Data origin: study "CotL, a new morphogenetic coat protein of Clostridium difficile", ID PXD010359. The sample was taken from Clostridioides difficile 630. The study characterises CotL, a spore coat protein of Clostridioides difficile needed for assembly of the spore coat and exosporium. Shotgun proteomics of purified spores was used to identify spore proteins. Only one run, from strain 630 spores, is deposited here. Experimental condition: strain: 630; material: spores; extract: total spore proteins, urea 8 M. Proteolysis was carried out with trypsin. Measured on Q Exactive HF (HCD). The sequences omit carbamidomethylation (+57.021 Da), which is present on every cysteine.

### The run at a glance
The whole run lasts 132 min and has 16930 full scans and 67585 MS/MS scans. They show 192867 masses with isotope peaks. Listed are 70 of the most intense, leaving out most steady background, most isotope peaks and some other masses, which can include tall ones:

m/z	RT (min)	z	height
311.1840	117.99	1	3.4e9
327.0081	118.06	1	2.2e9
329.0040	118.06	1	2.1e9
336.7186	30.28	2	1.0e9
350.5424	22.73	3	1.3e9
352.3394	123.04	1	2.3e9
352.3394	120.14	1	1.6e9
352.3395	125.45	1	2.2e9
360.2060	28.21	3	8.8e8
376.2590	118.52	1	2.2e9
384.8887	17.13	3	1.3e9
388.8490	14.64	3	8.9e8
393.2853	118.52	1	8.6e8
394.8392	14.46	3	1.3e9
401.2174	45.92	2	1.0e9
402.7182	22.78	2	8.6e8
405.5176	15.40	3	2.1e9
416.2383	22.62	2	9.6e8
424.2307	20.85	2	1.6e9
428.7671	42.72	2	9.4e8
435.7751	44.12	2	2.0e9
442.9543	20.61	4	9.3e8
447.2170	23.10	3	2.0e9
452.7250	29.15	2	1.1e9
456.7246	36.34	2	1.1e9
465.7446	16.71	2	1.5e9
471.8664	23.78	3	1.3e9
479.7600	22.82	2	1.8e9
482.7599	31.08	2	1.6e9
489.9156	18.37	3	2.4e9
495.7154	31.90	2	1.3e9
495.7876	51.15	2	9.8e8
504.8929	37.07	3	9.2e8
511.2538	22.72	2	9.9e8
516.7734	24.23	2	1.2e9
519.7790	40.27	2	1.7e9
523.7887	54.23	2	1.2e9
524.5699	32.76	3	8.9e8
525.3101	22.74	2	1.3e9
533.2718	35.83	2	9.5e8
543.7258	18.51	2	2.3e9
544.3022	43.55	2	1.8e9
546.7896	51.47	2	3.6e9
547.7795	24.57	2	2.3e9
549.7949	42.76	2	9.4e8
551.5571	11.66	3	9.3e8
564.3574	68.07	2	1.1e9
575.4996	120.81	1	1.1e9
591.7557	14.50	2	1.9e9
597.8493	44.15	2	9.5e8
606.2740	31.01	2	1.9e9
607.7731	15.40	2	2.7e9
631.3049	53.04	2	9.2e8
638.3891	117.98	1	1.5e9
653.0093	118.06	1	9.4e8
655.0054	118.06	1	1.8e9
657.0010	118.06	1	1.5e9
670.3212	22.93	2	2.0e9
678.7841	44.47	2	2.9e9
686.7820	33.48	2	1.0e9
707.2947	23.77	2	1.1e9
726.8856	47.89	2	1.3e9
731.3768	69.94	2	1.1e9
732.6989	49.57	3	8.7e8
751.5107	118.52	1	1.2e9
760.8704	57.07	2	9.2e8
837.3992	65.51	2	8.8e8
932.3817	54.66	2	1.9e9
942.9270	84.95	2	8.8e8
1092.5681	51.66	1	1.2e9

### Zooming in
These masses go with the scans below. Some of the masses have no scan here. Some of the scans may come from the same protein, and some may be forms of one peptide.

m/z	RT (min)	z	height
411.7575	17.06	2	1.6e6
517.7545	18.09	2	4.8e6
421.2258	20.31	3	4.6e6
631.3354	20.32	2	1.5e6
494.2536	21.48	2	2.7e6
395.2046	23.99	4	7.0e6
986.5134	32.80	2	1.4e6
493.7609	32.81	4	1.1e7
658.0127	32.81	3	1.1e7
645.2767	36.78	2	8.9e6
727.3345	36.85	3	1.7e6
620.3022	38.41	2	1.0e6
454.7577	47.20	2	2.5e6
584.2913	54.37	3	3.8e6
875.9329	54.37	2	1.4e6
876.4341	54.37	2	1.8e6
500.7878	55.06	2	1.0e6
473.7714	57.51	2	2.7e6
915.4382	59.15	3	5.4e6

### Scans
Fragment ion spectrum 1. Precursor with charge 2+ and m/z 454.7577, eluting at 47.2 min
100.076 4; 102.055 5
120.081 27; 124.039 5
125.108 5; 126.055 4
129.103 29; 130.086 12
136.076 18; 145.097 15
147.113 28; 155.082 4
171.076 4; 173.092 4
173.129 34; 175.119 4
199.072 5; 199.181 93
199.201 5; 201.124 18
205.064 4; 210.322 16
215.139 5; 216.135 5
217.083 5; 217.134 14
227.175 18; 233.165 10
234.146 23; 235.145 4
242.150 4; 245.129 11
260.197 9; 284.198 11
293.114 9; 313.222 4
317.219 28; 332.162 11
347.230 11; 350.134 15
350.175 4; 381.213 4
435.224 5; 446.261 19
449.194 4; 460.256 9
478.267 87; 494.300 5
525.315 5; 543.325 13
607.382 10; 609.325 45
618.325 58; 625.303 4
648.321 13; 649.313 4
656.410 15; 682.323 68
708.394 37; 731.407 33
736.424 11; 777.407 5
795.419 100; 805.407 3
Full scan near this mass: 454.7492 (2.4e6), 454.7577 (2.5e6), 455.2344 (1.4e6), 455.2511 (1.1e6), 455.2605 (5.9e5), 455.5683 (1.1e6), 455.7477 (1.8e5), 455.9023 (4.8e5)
Ions assigned: [(795.42, "y7"), (609.33, "y5"), (708.39, "y6"), (173.13, "a2"), (129.10, "y1-H2O"), (317.22, "y3"), (147.11, "y1"), (446.26, "y4"), (136.08, "Y immonium"), (201.12, "b2"), (350.13, "int. YEG"), (130.09, "y1-NH3"), (260.20, "y2"), (102.06, "E immonium")]
Call: LSVYEGLK, probability 99%

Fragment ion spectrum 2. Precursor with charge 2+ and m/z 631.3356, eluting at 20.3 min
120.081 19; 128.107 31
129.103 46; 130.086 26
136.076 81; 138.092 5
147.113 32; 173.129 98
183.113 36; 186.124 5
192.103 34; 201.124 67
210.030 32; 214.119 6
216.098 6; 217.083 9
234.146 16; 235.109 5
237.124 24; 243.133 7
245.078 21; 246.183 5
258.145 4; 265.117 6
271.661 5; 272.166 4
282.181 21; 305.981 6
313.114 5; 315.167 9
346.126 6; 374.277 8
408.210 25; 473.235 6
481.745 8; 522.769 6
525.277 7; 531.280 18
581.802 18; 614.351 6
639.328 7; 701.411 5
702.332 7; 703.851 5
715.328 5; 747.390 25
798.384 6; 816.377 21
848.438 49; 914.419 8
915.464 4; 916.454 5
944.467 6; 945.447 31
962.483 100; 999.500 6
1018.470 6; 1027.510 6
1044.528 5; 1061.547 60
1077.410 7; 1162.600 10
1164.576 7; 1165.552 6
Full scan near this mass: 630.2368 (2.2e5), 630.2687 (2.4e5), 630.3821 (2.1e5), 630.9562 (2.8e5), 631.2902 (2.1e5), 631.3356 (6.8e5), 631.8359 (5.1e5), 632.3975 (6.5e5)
Ions assigned: [(962.48, "y8"), (173.13, "a2"), (201.12, "b2"), (1061.55, "y9"), (848.44, "y7"), (129.10, "y1-H2O"), (183.11, "b2-H2O"), (147.11, "y1"), (945.45, "y8-NH3"), (130.09, "y1-NH3"), (747.39, "y6"), (282.18, "b3-H2O"), (245.08, "int. DE"), (531.28, "y9(2+)"), (581.80, "y10(2+)"), (1162.60, "y10"), (315.17, "int. TVN"), (217.08, "int. TD"), (374.28, "y3"), (481.75, "y8(2+)"), (216.10, "int. NT"), (473.24, "y8-NH3(2+)"), (522.77, "y9-NH3(2+)"), (346.13, "int. TDE"), (944.47, "y8-H2O"), (214.12, "int. VN"), (614.35, "y5-H2O"), (246.18, "y2"), (186.12, "int. VN-CO"), (1044.53, "y9-NH3"), (258.15, "int. EK")]
Call: VTVNTDEEKVK, probability 99%

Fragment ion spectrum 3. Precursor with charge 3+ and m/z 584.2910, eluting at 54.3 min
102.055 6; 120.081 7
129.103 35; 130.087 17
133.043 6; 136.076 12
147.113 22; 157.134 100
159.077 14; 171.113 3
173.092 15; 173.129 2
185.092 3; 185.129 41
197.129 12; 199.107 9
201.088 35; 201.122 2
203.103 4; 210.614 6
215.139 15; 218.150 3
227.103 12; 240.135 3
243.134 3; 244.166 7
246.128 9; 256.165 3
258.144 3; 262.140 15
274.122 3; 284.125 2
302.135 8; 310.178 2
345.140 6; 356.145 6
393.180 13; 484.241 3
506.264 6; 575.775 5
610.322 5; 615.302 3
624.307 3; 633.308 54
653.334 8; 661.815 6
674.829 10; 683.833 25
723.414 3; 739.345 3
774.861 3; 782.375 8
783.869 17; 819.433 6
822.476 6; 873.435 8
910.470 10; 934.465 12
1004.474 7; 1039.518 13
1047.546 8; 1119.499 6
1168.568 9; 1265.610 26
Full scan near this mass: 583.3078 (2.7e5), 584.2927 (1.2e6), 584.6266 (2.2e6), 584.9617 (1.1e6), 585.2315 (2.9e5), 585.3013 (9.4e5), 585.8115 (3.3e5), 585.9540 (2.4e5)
Ions assigned: [(157.13, "a2"), (633.31, "y10(2+)"), (185.13, "b2"), (201.09, "int. AE"), (129.10, "y1-H2O"), (1265.61, "y10"), (683.83, "y11(2+)"), (147.11, "y1"), (783.87, "y13(2+)"), (130.09, "y1-NH3"), (262.14, "y2"), (173.09, "int. AE-CO"), (393.18, "y3"), (1039.52, "y8"), (227.10, "int. PE"), (674.83, "y11-H2O(2+)"), (910.47, "y7"), (199.11, "int. TP"), (1168.57, "y9"), (302.14, "int. AET"), (653.33, "y5"), (782.38, "y6"), (120.08, "F immonium"), (506.26, "y4"), (356.15, "int. PEE"), (102.06, "E immonium"), (575.78, "y9-H2O(2+)"), (739.35, "y12-H2O(2+)"), (171.11, "int. TP-CO"), (258.14, "int. EK"), (240.14, "int. EK-H2O"), (484.24, "int. PEEK"), (256.17, "b3"), (774.86, "y13-H2O(2+)"), (624.31, "y10-H2O(2+)"), (284.13, "int. AET-H2O")]
Call: ALAETPEEKEFLMDK, probability 99%

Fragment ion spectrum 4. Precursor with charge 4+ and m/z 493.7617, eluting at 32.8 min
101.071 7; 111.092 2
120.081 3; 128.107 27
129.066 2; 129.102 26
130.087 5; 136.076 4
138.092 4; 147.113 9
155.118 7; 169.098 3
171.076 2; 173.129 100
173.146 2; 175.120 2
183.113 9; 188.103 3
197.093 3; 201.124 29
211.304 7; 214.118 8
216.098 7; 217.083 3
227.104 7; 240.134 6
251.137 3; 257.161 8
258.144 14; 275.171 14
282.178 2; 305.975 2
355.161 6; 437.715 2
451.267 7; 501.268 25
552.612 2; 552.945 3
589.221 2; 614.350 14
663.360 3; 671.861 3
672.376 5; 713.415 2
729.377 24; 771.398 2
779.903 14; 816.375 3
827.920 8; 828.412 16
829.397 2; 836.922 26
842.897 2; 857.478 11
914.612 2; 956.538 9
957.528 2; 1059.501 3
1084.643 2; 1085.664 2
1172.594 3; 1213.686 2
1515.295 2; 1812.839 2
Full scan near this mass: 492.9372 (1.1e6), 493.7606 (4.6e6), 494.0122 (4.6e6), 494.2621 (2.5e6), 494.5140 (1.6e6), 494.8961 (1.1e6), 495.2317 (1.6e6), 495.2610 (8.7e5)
Compared with scan 2, the neutral mass is about 710.36 Da heavier. The peaks in common include that scan's b2 and y1. Moved by the same mass, divided by the ion's charge: that scan's y2 to 956.54 (y8 here), y3 to 1084.64 (y9 here), y8(2+) to 836.92 (y14(2+) here).
Ions assigned: [(173.13, "a2"), (201.12, "b2"), (129.10, "y1-H2O"), (836.92, "y14(2+)"), (501.27, "y4"), (729.38, "y6"), (828.41, "y14-NH3(2+)"), (614.35, "y5"), (275.17, "y2"), (779.90, "y13(2+)"), (258.14, "y2-NH3"), (857.48, "y7"), (147.11, "y1"), (183.11, "b2-H2O"), (956.54, "y8"), (257.16, "y2-H2O"), (214.12, "int. VN"), (827.92, "y14-H2O(2+)"), (101.07, "Q immonium"), (227.10, "int. PE"), (216.10, "int. NT"), (355.16, "int. PEQ"), (130.09, "y1-NH3"), (138.09, "y2(2+)"), (663.36, "y11-NH3(2+)"), (217.08, "int. TD"), (671.86, "y11(2+)"), (188.10, "int. NT-CO"), (251.14, "y4(2+)"), (282.18, "b3-H2O"), (1213.69, "y10"), (771.40, "y13-NH3(2+)"), (1084.64, "y9")]
Call: VTVNTDEEKVKDLPEQK, probability 99%

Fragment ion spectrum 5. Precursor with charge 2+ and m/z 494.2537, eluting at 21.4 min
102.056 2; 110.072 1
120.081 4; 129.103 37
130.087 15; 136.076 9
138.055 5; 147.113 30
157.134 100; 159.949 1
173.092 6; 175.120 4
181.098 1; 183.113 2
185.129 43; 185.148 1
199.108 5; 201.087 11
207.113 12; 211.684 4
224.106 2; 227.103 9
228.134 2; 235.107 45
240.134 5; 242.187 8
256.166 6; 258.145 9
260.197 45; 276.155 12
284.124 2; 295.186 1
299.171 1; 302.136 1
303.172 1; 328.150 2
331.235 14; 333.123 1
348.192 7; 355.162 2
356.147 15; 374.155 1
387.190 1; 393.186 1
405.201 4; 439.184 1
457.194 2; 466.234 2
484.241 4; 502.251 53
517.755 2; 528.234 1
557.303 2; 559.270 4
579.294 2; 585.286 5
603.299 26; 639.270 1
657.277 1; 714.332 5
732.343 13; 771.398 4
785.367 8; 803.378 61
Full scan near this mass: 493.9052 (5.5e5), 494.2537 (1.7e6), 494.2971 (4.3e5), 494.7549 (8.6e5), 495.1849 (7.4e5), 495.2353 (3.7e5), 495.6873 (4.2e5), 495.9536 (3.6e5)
Relative to scan 3, the neutral mass is about 763.36 Da lighter. Recurring here: that scan's b2, b3 and y1. Shifted by that mass: that scan's y8 to 276.16 (y2 here), y9 to 405.20 (y3 here), y10 to 502.25 (y4 here).
Ions assigned: [(157.13, "a2"), (803.38, "y7"), (502.25, "y4"), (185.13, "b2"), (129.10, "y1-H2O"), (147.11, "y1"), (603.30, "y5"), (130.09, "y1-NH3"), (356.15, "int. PEE"), (732.34, "y6"), (276.16, "y2"), (201.09, "int. AE"), (258.15, "y2-H2O"), (227.10, "int. PE"), (785.37, "y7-H2O"), (173.09, "int. AE-CO"), (256.17, "b3"), (714.33, "y6-H2O"), (199.11, "int. TP"), (585.29, "y5-H2O"), (484.24, "y4-H2O"), (405.20, "y3"), (328.15, "int. ETP"), (102.06, "E immonium"), (284.12, "int. AET-H2O"), (457.19, "int. ETPE"), (387.19, "y3-H2O"), (181.10, "int. TP-H2O"), (302.14, "int. AET"), (393.19, "y7-H2O(2+)")]
Call: ALAETPEEK, probability 99%

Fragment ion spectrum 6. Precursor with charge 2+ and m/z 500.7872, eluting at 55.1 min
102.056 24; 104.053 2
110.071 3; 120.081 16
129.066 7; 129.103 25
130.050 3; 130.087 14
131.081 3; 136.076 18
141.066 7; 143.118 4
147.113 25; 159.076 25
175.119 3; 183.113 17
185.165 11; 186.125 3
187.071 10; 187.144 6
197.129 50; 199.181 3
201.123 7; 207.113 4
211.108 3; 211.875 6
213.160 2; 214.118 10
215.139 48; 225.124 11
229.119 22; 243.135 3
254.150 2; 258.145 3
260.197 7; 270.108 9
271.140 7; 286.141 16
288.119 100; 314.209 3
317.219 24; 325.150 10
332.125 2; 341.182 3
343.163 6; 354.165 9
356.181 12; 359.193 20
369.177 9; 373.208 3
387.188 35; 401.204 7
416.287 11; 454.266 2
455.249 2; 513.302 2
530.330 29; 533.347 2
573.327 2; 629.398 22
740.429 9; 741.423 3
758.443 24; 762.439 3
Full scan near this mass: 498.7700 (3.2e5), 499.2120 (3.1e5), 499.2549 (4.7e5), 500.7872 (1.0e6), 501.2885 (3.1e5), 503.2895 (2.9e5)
Ions assigned: [(215.14, "a2"), (530.33, "y5"), (147.11, "y1"), (129.10, "y1-H2O"), (758.44, "y7"), (102.06, "a1"), (317.22, "y3"), (629.40, "y6"), (130.09, "y1-NH3"), (225.12, "b2-H2O"), (416.29, "y4"), (325.15, "int. EVN-H2O"), (740.43, "y7-H2O"), (354.17, "b3-H2O"), (271.14, "int. NVG"), (260.20, "y2"), (343.16, "int. EVN"), (243.14, "b2"), (513.30, "y5-NH3")]
Call: ELEVNVGLK, probability 99%

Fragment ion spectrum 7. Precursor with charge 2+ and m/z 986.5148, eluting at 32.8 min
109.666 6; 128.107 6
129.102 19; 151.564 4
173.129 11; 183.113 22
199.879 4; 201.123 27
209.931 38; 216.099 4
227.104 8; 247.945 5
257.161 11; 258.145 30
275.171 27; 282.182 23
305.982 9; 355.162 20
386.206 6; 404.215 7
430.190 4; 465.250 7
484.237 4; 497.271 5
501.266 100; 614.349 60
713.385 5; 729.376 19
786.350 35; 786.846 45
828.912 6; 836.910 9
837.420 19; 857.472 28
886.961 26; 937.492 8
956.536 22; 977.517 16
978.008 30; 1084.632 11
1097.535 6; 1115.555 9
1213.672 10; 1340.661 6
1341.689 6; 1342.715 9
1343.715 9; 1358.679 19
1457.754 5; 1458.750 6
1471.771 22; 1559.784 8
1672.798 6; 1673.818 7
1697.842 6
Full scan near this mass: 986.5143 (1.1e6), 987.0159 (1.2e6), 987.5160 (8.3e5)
Same neutral mass as scan 4, in a different charge state and at about the same time. Shared peaks include that scan's y4, y5, y6, y7, y8, y9, y10 and y14(2+).
Ions assigned: [(501.27, "y4"), (614.35, "y5"), (978.01, "precursor-NH3(2+)"), (258.15, "y2-NH3"), (857.47, "y7"), (201.12, "b2"), (275.17, "y2"), (282.18, "b3-H2O"), (956.54, "y8"), (183.11, "b2-H2O"), (1471.77, "b13"), (355.16, "int. PEQ"), (1358.68, "b12"), (129.10, "y1-H2O"), (729.38, "y6"), (977.52, "precursor-H2O(2+)"), (173.13, "a2"), (257.16, "y2-H2O"), (1084.63, "y9"), (1213.67, "y10"), (836.91, "y14(2+)"), (1343.72, "y11+i"), (1115.56, "b10"), (1342.72, "y11"), (227.10, "int. PE"), (404.22, "y3"), (1097.54, "b10-H2O"), (1697.84, "b15"), (1458.75, "y12+i"), (386.21, "y3-H2O"), (1340.66, "b12-H2O"), (1457.75, "y12"), (497.27, "b5-H2O"), (216.10, "int. NT"), (484.24, "y4-NH3"), (430.19, "int. VNTD")]
Call: VTVNTDEEKVKDLPEQK, probability 99%

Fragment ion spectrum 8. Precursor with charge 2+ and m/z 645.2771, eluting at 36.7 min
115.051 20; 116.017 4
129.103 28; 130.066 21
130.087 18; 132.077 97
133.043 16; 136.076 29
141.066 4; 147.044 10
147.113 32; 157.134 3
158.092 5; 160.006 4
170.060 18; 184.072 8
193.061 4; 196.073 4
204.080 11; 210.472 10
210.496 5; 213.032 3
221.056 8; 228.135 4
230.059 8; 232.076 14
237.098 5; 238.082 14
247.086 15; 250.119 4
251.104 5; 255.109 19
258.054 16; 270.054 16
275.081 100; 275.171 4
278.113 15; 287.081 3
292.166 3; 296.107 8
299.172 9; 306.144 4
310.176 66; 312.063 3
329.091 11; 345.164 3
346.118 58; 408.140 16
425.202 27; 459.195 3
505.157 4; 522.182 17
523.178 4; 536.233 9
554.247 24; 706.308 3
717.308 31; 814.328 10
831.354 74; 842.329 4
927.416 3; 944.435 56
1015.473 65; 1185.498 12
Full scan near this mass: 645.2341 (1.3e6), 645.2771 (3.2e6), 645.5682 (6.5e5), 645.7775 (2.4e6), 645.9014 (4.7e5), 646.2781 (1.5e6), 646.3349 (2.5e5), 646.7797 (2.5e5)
Ions assigned: [(275.08, "b2"), (831.35, "y6"), (310.18, "y2"), (1015.47, "y8"), (346.12, "b3"), (944.44, "y7"), (147.11, "y1"), (717.31, "y5"), (136.08, "Y immonium"), (129.10, "y1-H2O"), (425.20, "y3"), (554.25, "y4"), (130.09, "y1-NH3"), (522.18, "int. NYED"), (133.04, "C(cam) immonium"), (408.14, "int. YED"), (258.05, "b2-NH3"), (278.11, "int. NY"), (247.09, "a2"), (232.08, "int. CA"), (204.08, "int. CA-CO"), (329.09, "b3-NH3"), (814.33, "y6-NH3"), (299.17, "int. AIN"), (536.23, "y4-H2O"), (228.14, "int. IN"), (250.12, "int. NY-CO"), (292.17, "y2-H2O"), (927.42, "y7-NH3")]
Call: NCAINYEDYK, probability 99%

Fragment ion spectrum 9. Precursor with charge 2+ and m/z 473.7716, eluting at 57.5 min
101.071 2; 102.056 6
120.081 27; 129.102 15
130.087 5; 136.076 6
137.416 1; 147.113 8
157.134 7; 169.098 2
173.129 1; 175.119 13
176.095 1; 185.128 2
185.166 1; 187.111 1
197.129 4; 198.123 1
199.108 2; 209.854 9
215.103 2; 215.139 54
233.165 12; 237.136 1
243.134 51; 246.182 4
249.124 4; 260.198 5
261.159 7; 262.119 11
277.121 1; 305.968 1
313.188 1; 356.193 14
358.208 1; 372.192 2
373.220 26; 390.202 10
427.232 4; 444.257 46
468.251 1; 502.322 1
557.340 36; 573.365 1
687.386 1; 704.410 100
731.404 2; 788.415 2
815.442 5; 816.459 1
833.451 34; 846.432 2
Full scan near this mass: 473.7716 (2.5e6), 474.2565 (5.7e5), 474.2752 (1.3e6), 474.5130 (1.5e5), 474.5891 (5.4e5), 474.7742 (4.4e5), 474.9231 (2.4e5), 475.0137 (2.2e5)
Ions assigned: [(704.41, "y6"), (215.14, "a2"), (243.13, "b2"), (444.26, "y4"), (557.34, "y5"), (833.45, "y7"), (120.08, "F immonium"), (373.22, "y3"), (356.19, "y3-NH3"), (175.12, "y1"), (233.17, "int. FL-CO"), (390.20, "b3"), (261.16, "int. FL"), (157.13, "int. LA-CO"), (102.06, "E immonium"), (815.44, "y7-H2O"), (427.23, "y4-NH3"), (249.12, "int. EF-CO"), (372.19, "b3-H2O"), (169.10, "int. AP"), (199.11, "int. PT"), (185.13, "int. LA"), (277.12, "int. EF"), (687.39, "y6-NH3")]
Call: IEFLAPTR, probability 99%

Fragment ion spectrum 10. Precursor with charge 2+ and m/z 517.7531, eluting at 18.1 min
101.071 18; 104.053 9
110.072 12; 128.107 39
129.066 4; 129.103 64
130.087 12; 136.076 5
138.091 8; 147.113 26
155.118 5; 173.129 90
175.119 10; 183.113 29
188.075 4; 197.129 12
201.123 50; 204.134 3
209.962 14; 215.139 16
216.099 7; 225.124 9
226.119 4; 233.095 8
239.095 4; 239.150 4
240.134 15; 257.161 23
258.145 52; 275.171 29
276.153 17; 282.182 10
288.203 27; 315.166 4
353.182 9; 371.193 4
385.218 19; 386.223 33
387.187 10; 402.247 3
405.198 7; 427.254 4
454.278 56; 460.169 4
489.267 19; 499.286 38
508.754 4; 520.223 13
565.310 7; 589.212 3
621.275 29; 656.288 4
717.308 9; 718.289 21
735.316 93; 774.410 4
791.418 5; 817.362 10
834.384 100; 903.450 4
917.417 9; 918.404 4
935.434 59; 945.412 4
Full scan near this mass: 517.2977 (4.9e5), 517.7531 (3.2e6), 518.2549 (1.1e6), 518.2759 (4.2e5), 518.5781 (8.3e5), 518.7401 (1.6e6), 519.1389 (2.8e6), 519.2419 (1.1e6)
Relative to scan 2, the neutral mass is about 227.16 Da lighter. Shared peaks include scan 2's b2 and y1. Moved by the same mass: scan 2's y6 to 520.22 (y4 here), y7 to 621.28 (y5 here), y8 to 735.32 (y6 here), y9 to 834.38 (y7 here), y10 to 935.43 (y8 here).
Ions assigned: [(834.38, "y7"), (735.32, "y6"), (173.13, "a2"), (129.10, "y1-H2O"), (935.43, "y8"), (258.15, "y2-H2O"), (201.12, "b2"), (183.11, "b2-H2O"), (621.28, "y5"), (147.11, "y1"), (718.29, "y6-NH3"), (276.15, "y2"), (520.22, "y4"), (130.09, "y1-NH3"), (282.18, "b3-H2O"), (817.36, "y7-NH3"), (387.19, "y3-H2O"), (917.42, "y8-H2O"), (717.31, "y6-H2O"), (405.20, "y3"), (216.10, "int. NT"), (460.17, "int. NTDE"), (315.17, "int. TVN"), (918.40, "y8-NH3"), (508.75, "precursor-H2O(2+)")]
Call: VTVNTDEEK, probability 99%

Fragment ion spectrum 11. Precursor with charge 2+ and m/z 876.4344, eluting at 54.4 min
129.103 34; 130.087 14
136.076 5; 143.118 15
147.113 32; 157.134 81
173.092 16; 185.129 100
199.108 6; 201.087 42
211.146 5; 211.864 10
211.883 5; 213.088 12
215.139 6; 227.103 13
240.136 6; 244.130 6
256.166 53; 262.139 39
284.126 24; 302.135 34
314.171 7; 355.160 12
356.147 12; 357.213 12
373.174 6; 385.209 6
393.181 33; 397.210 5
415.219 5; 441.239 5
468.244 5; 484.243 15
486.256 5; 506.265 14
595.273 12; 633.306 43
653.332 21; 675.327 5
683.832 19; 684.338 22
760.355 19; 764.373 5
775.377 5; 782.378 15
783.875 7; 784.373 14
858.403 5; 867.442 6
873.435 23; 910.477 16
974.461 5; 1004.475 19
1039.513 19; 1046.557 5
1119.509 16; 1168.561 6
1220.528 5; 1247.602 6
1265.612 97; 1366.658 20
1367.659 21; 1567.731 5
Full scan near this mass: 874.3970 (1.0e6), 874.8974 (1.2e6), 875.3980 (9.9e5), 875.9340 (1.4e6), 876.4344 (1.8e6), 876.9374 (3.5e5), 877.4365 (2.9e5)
Ions assigned: [(185.13, "b2"), (1265.61, "y10"), (157.13, "a2"), (256.17, "b3"), (633.31, "y10(2+)"), (201.09, "int. AE"), (262.14, "y2"), (302.14, "int. AET"), (129.10, "y1-H2O"), (393.18, "y3"), (147.11, "y1"), (284.13, "int. AET-H2O"), (684.34, "y11(2+)+i"), (653.33, "y5"), (1367.66, "y11+i"), (1366.66, "y11"), (683.83, "y11(2+)"), (760.36, "int. PEEKEF"), (1039.51, "y8"), (173.09, "int. AE-CO"), (910.48, "y7"), (782.38, "y6"), (484.24, "int. PEEK"), (784.37, "y13(2+)+i"), (130.09, "y1-NH3"), (506.27, "y4"), (227.10, "int. PE"), (357.21, "a4"), (356.15, "int. PEE"), (783.88, "y13(2+)"), (314.17, "int. LAE"), (1168.56, "y9"), (385.21, "b4"), (199.11, "int. TP"), (244.13, "y2-H2O"), (1247.60, "y10-H2O"), (486.26, "b5"), (764.37, "y6-H2O"), (415.22, "int. LAET"), (468.24, "b5-H2O")]
Call: ALAETPEEKEFLMDK picked at isotope +1, probability 99%

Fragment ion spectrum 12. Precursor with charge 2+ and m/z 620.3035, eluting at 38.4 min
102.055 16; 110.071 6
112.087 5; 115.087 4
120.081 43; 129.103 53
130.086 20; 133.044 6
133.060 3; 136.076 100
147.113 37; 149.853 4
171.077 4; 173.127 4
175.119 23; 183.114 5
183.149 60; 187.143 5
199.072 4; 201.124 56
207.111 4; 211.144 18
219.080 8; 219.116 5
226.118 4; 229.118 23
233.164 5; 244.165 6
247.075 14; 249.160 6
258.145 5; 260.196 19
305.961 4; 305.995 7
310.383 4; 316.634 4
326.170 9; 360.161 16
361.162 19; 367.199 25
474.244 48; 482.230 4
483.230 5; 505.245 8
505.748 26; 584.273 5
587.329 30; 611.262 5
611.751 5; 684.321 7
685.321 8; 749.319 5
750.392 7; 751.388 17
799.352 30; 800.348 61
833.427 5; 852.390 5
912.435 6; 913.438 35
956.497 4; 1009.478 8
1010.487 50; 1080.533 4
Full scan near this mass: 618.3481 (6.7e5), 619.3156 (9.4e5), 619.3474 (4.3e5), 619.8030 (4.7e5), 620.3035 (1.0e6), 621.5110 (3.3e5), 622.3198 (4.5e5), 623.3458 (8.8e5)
Ions assigned: [(136.08, "Y immonium"), (800.35, "y7+i"), (201.12, "a2"), (129.10, "y1-H2O"), (1010.49, "y9+i"), (147.11, "y1"), (913.44, "y8+i"), (799.35, "y7"), (505.75, "y9(2+)+i"), (367.20, "y3"), (229.12, "b2"), (130.09, "y1-NH3"), (102.06, "E immonium"), (326.17, "b3"), (685.32, "y6+i"), (505.25, "y9(2+)"), (1009.48, "y9"), (684.32, "y6"), (912.44, "y8"), (482.23, "y4")]
Call: VEPLDTTDGYK picked at isotope +2, probability 99%

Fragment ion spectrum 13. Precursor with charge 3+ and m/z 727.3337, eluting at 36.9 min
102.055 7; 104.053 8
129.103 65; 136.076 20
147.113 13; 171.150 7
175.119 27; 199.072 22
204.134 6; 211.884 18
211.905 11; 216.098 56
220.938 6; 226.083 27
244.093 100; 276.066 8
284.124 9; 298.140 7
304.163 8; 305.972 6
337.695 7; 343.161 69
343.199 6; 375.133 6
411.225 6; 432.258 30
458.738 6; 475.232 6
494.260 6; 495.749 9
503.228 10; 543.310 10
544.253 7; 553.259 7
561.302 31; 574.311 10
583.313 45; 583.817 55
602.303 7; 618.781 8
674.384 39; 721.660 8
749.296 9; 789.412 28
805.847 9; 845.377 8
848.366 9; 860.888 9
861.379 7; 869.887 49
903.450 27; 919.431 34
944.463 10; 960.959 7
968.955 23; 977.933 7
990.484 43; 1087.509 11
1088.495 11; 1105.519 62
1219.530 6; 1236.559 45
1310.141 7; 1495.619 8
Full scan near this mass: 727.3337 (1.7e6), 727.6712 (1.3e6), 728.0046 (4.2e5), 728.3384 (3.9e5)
Ions assigned: [(244.09, "b2"), (343.16, "b3"), (1105.52, "y9"), (216.10, "a2"), (869.89, "y14(2+)"), (1236.56, "y10"), (990.48, "y8"), (674.38, "y5"), (919.43, "y15(2+)"), (561.30, "y4"), (432.26, "y3"), (789.41, "y6"), (175.12, "y1"), (226.08, "b2-H2O"), (903.45, "y7"), (968.96, "y16(2+)"), (1087.51, "y9-H2O"), (1088.50, "y9-NH3"), (944.46, "b8"), (503.23, "int. VKDC"), (495.75, "y8(2+)"), (860.89, "y14-H2O(2+)"), (805.85, "y13(2+)"), (618.78, "y10(2+)"), (845.38, "b7"), (304.16, "y2"), (104.05, "M immonium"), (276.07, "int. DC"), (721.66, "precursor-NH3(3+)"), (861.38, "y14-NH3(2+)"), (337.70, "y5(2+)"), (553.26, "y9(2+)"), (544.25, "y9-H2O(2+)"), (102.06, "E immonium"), (343.20, "int. VKD"), (1219.53, "y10-NH3"), (375.13, "int. DCV")]
Call: NEVVKDCVMDSNDLEKER, probability 99%

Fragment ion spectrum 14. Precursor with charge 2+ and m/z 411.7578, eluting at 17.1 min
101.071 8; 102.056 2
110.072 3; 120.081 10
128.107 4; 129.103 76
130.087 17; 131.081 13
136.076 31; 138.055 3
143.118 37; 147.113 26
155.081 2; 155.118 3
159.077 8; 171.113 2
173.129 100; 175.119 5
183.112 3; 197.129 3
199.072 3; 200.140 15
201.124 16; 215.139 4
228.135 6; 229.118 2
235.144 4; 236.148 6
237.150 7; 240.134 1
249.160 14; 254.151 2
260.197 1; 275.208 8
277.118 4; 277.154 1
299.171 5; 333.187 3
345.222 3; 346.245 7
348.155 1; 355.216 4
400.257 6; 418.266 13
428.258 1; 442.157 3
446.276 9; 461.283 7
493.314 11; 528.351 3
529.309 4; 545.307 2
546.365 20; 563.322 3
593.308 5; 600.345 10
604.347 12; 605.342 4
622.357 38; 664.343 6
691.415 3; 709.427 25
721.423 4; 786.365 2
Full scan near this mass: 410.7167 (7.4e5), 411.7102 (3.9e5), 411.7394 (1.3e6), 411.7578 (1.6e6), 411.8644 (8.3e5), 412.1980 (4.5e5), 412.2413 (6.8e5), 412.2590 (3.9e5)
Ions assigned: [(129.10, "y1-H2O"), (136.08, "Y immonium"), (147.11, "y1"), (709.43, "y6"), (546.37, "y5"), (130.09, "y1-NH3"), (201.12, "y4-NH3(2+)"), (249.16, "a2"), (418.27, "y4"), (400.26, "y4-H2O"), (355.22, "y6(2+)"), (691.42, "y6-H2O"), (563.32, "b5"), (528.35, "y5-H2O"), (545.31, "b5-H2O"), (260.20, "y2"), (277.15, "b2")]
Call: IYKGTLK, probability 80%; alternatively other, probability 20%
Another precursor seems to contribute: TVEFAKK (2+), giving y2 275.21, y3 346.25, y4 493.31, y5 622.36, y6 721.42

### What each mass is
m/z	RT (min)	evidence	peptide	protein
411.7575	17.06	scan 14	IYKGTLK (uncertain)	bipA, if the peptide is right
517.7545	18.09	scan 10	VTVNTDEEK	Membrane protein (Q18AT7)
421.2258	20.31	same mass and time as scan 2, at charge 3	VTVNTDEEKVK	Membrane protein (Q18AT7)
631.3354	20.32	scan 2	VTVNTDEEKVK	Membrane protein (Q18AT7)
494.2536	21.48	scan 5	ALAETPEEK	Membrane protein (Q18AT7)
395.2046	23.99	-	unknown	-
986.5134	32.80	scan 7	VTVNTDEEKVKDLPEQK	Membrane protein (Q18AT7)
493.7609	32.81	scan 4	VTVNTDEEKVKDLPEQK	Membrane protein (Q18AT7)
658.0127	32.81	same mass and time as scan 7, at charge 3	VTVNTDEEKVKDLPEQK	Membrane protein (Q18AT7)
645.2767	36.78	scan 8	NCAINYEDYK	bipA
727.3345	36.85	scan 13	NEVVKDCVMDSNDLEKER	bipA
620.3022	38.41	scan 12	VEPLDTTDGYK picked at isotope +2	bipA
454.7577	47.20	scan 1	LSVYEGLK	bipA
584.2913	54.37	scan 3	ALAETPEEKEFLMDK	Membrane protein (Q18AT7)
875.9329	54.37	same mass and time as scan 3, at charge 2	ALAETPEEKEFLMDK	Membrane protein (Q18AT7)
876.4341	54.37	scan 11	ALAETPEEKEFLMDK picked at isotope +1	Membrane protein (Q18AT7)
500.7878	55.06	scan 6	ELEVNVGLK	bipA
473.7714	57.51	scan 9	IEFLAPTR	bipA
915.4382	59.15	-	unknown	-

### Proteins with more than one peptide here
- Scans 1, 6, 8, 9, 12 and 13: 6 peptides of Large ribosomal subunit assembly factor BipA (bipA, Q185Q6). These scans cover residues 37-54, 62-71, 256-263, 340-359 and 440-447 of its 607 residues. Scan 14 may belong here too.
- Scans 2, 3, 4, 5, 7, 10 and 11: 5 peptides of Membrane protein (CD630_10850, Q18AT7). These scans cover residues 183-199 and 353-367 of its 395 residues.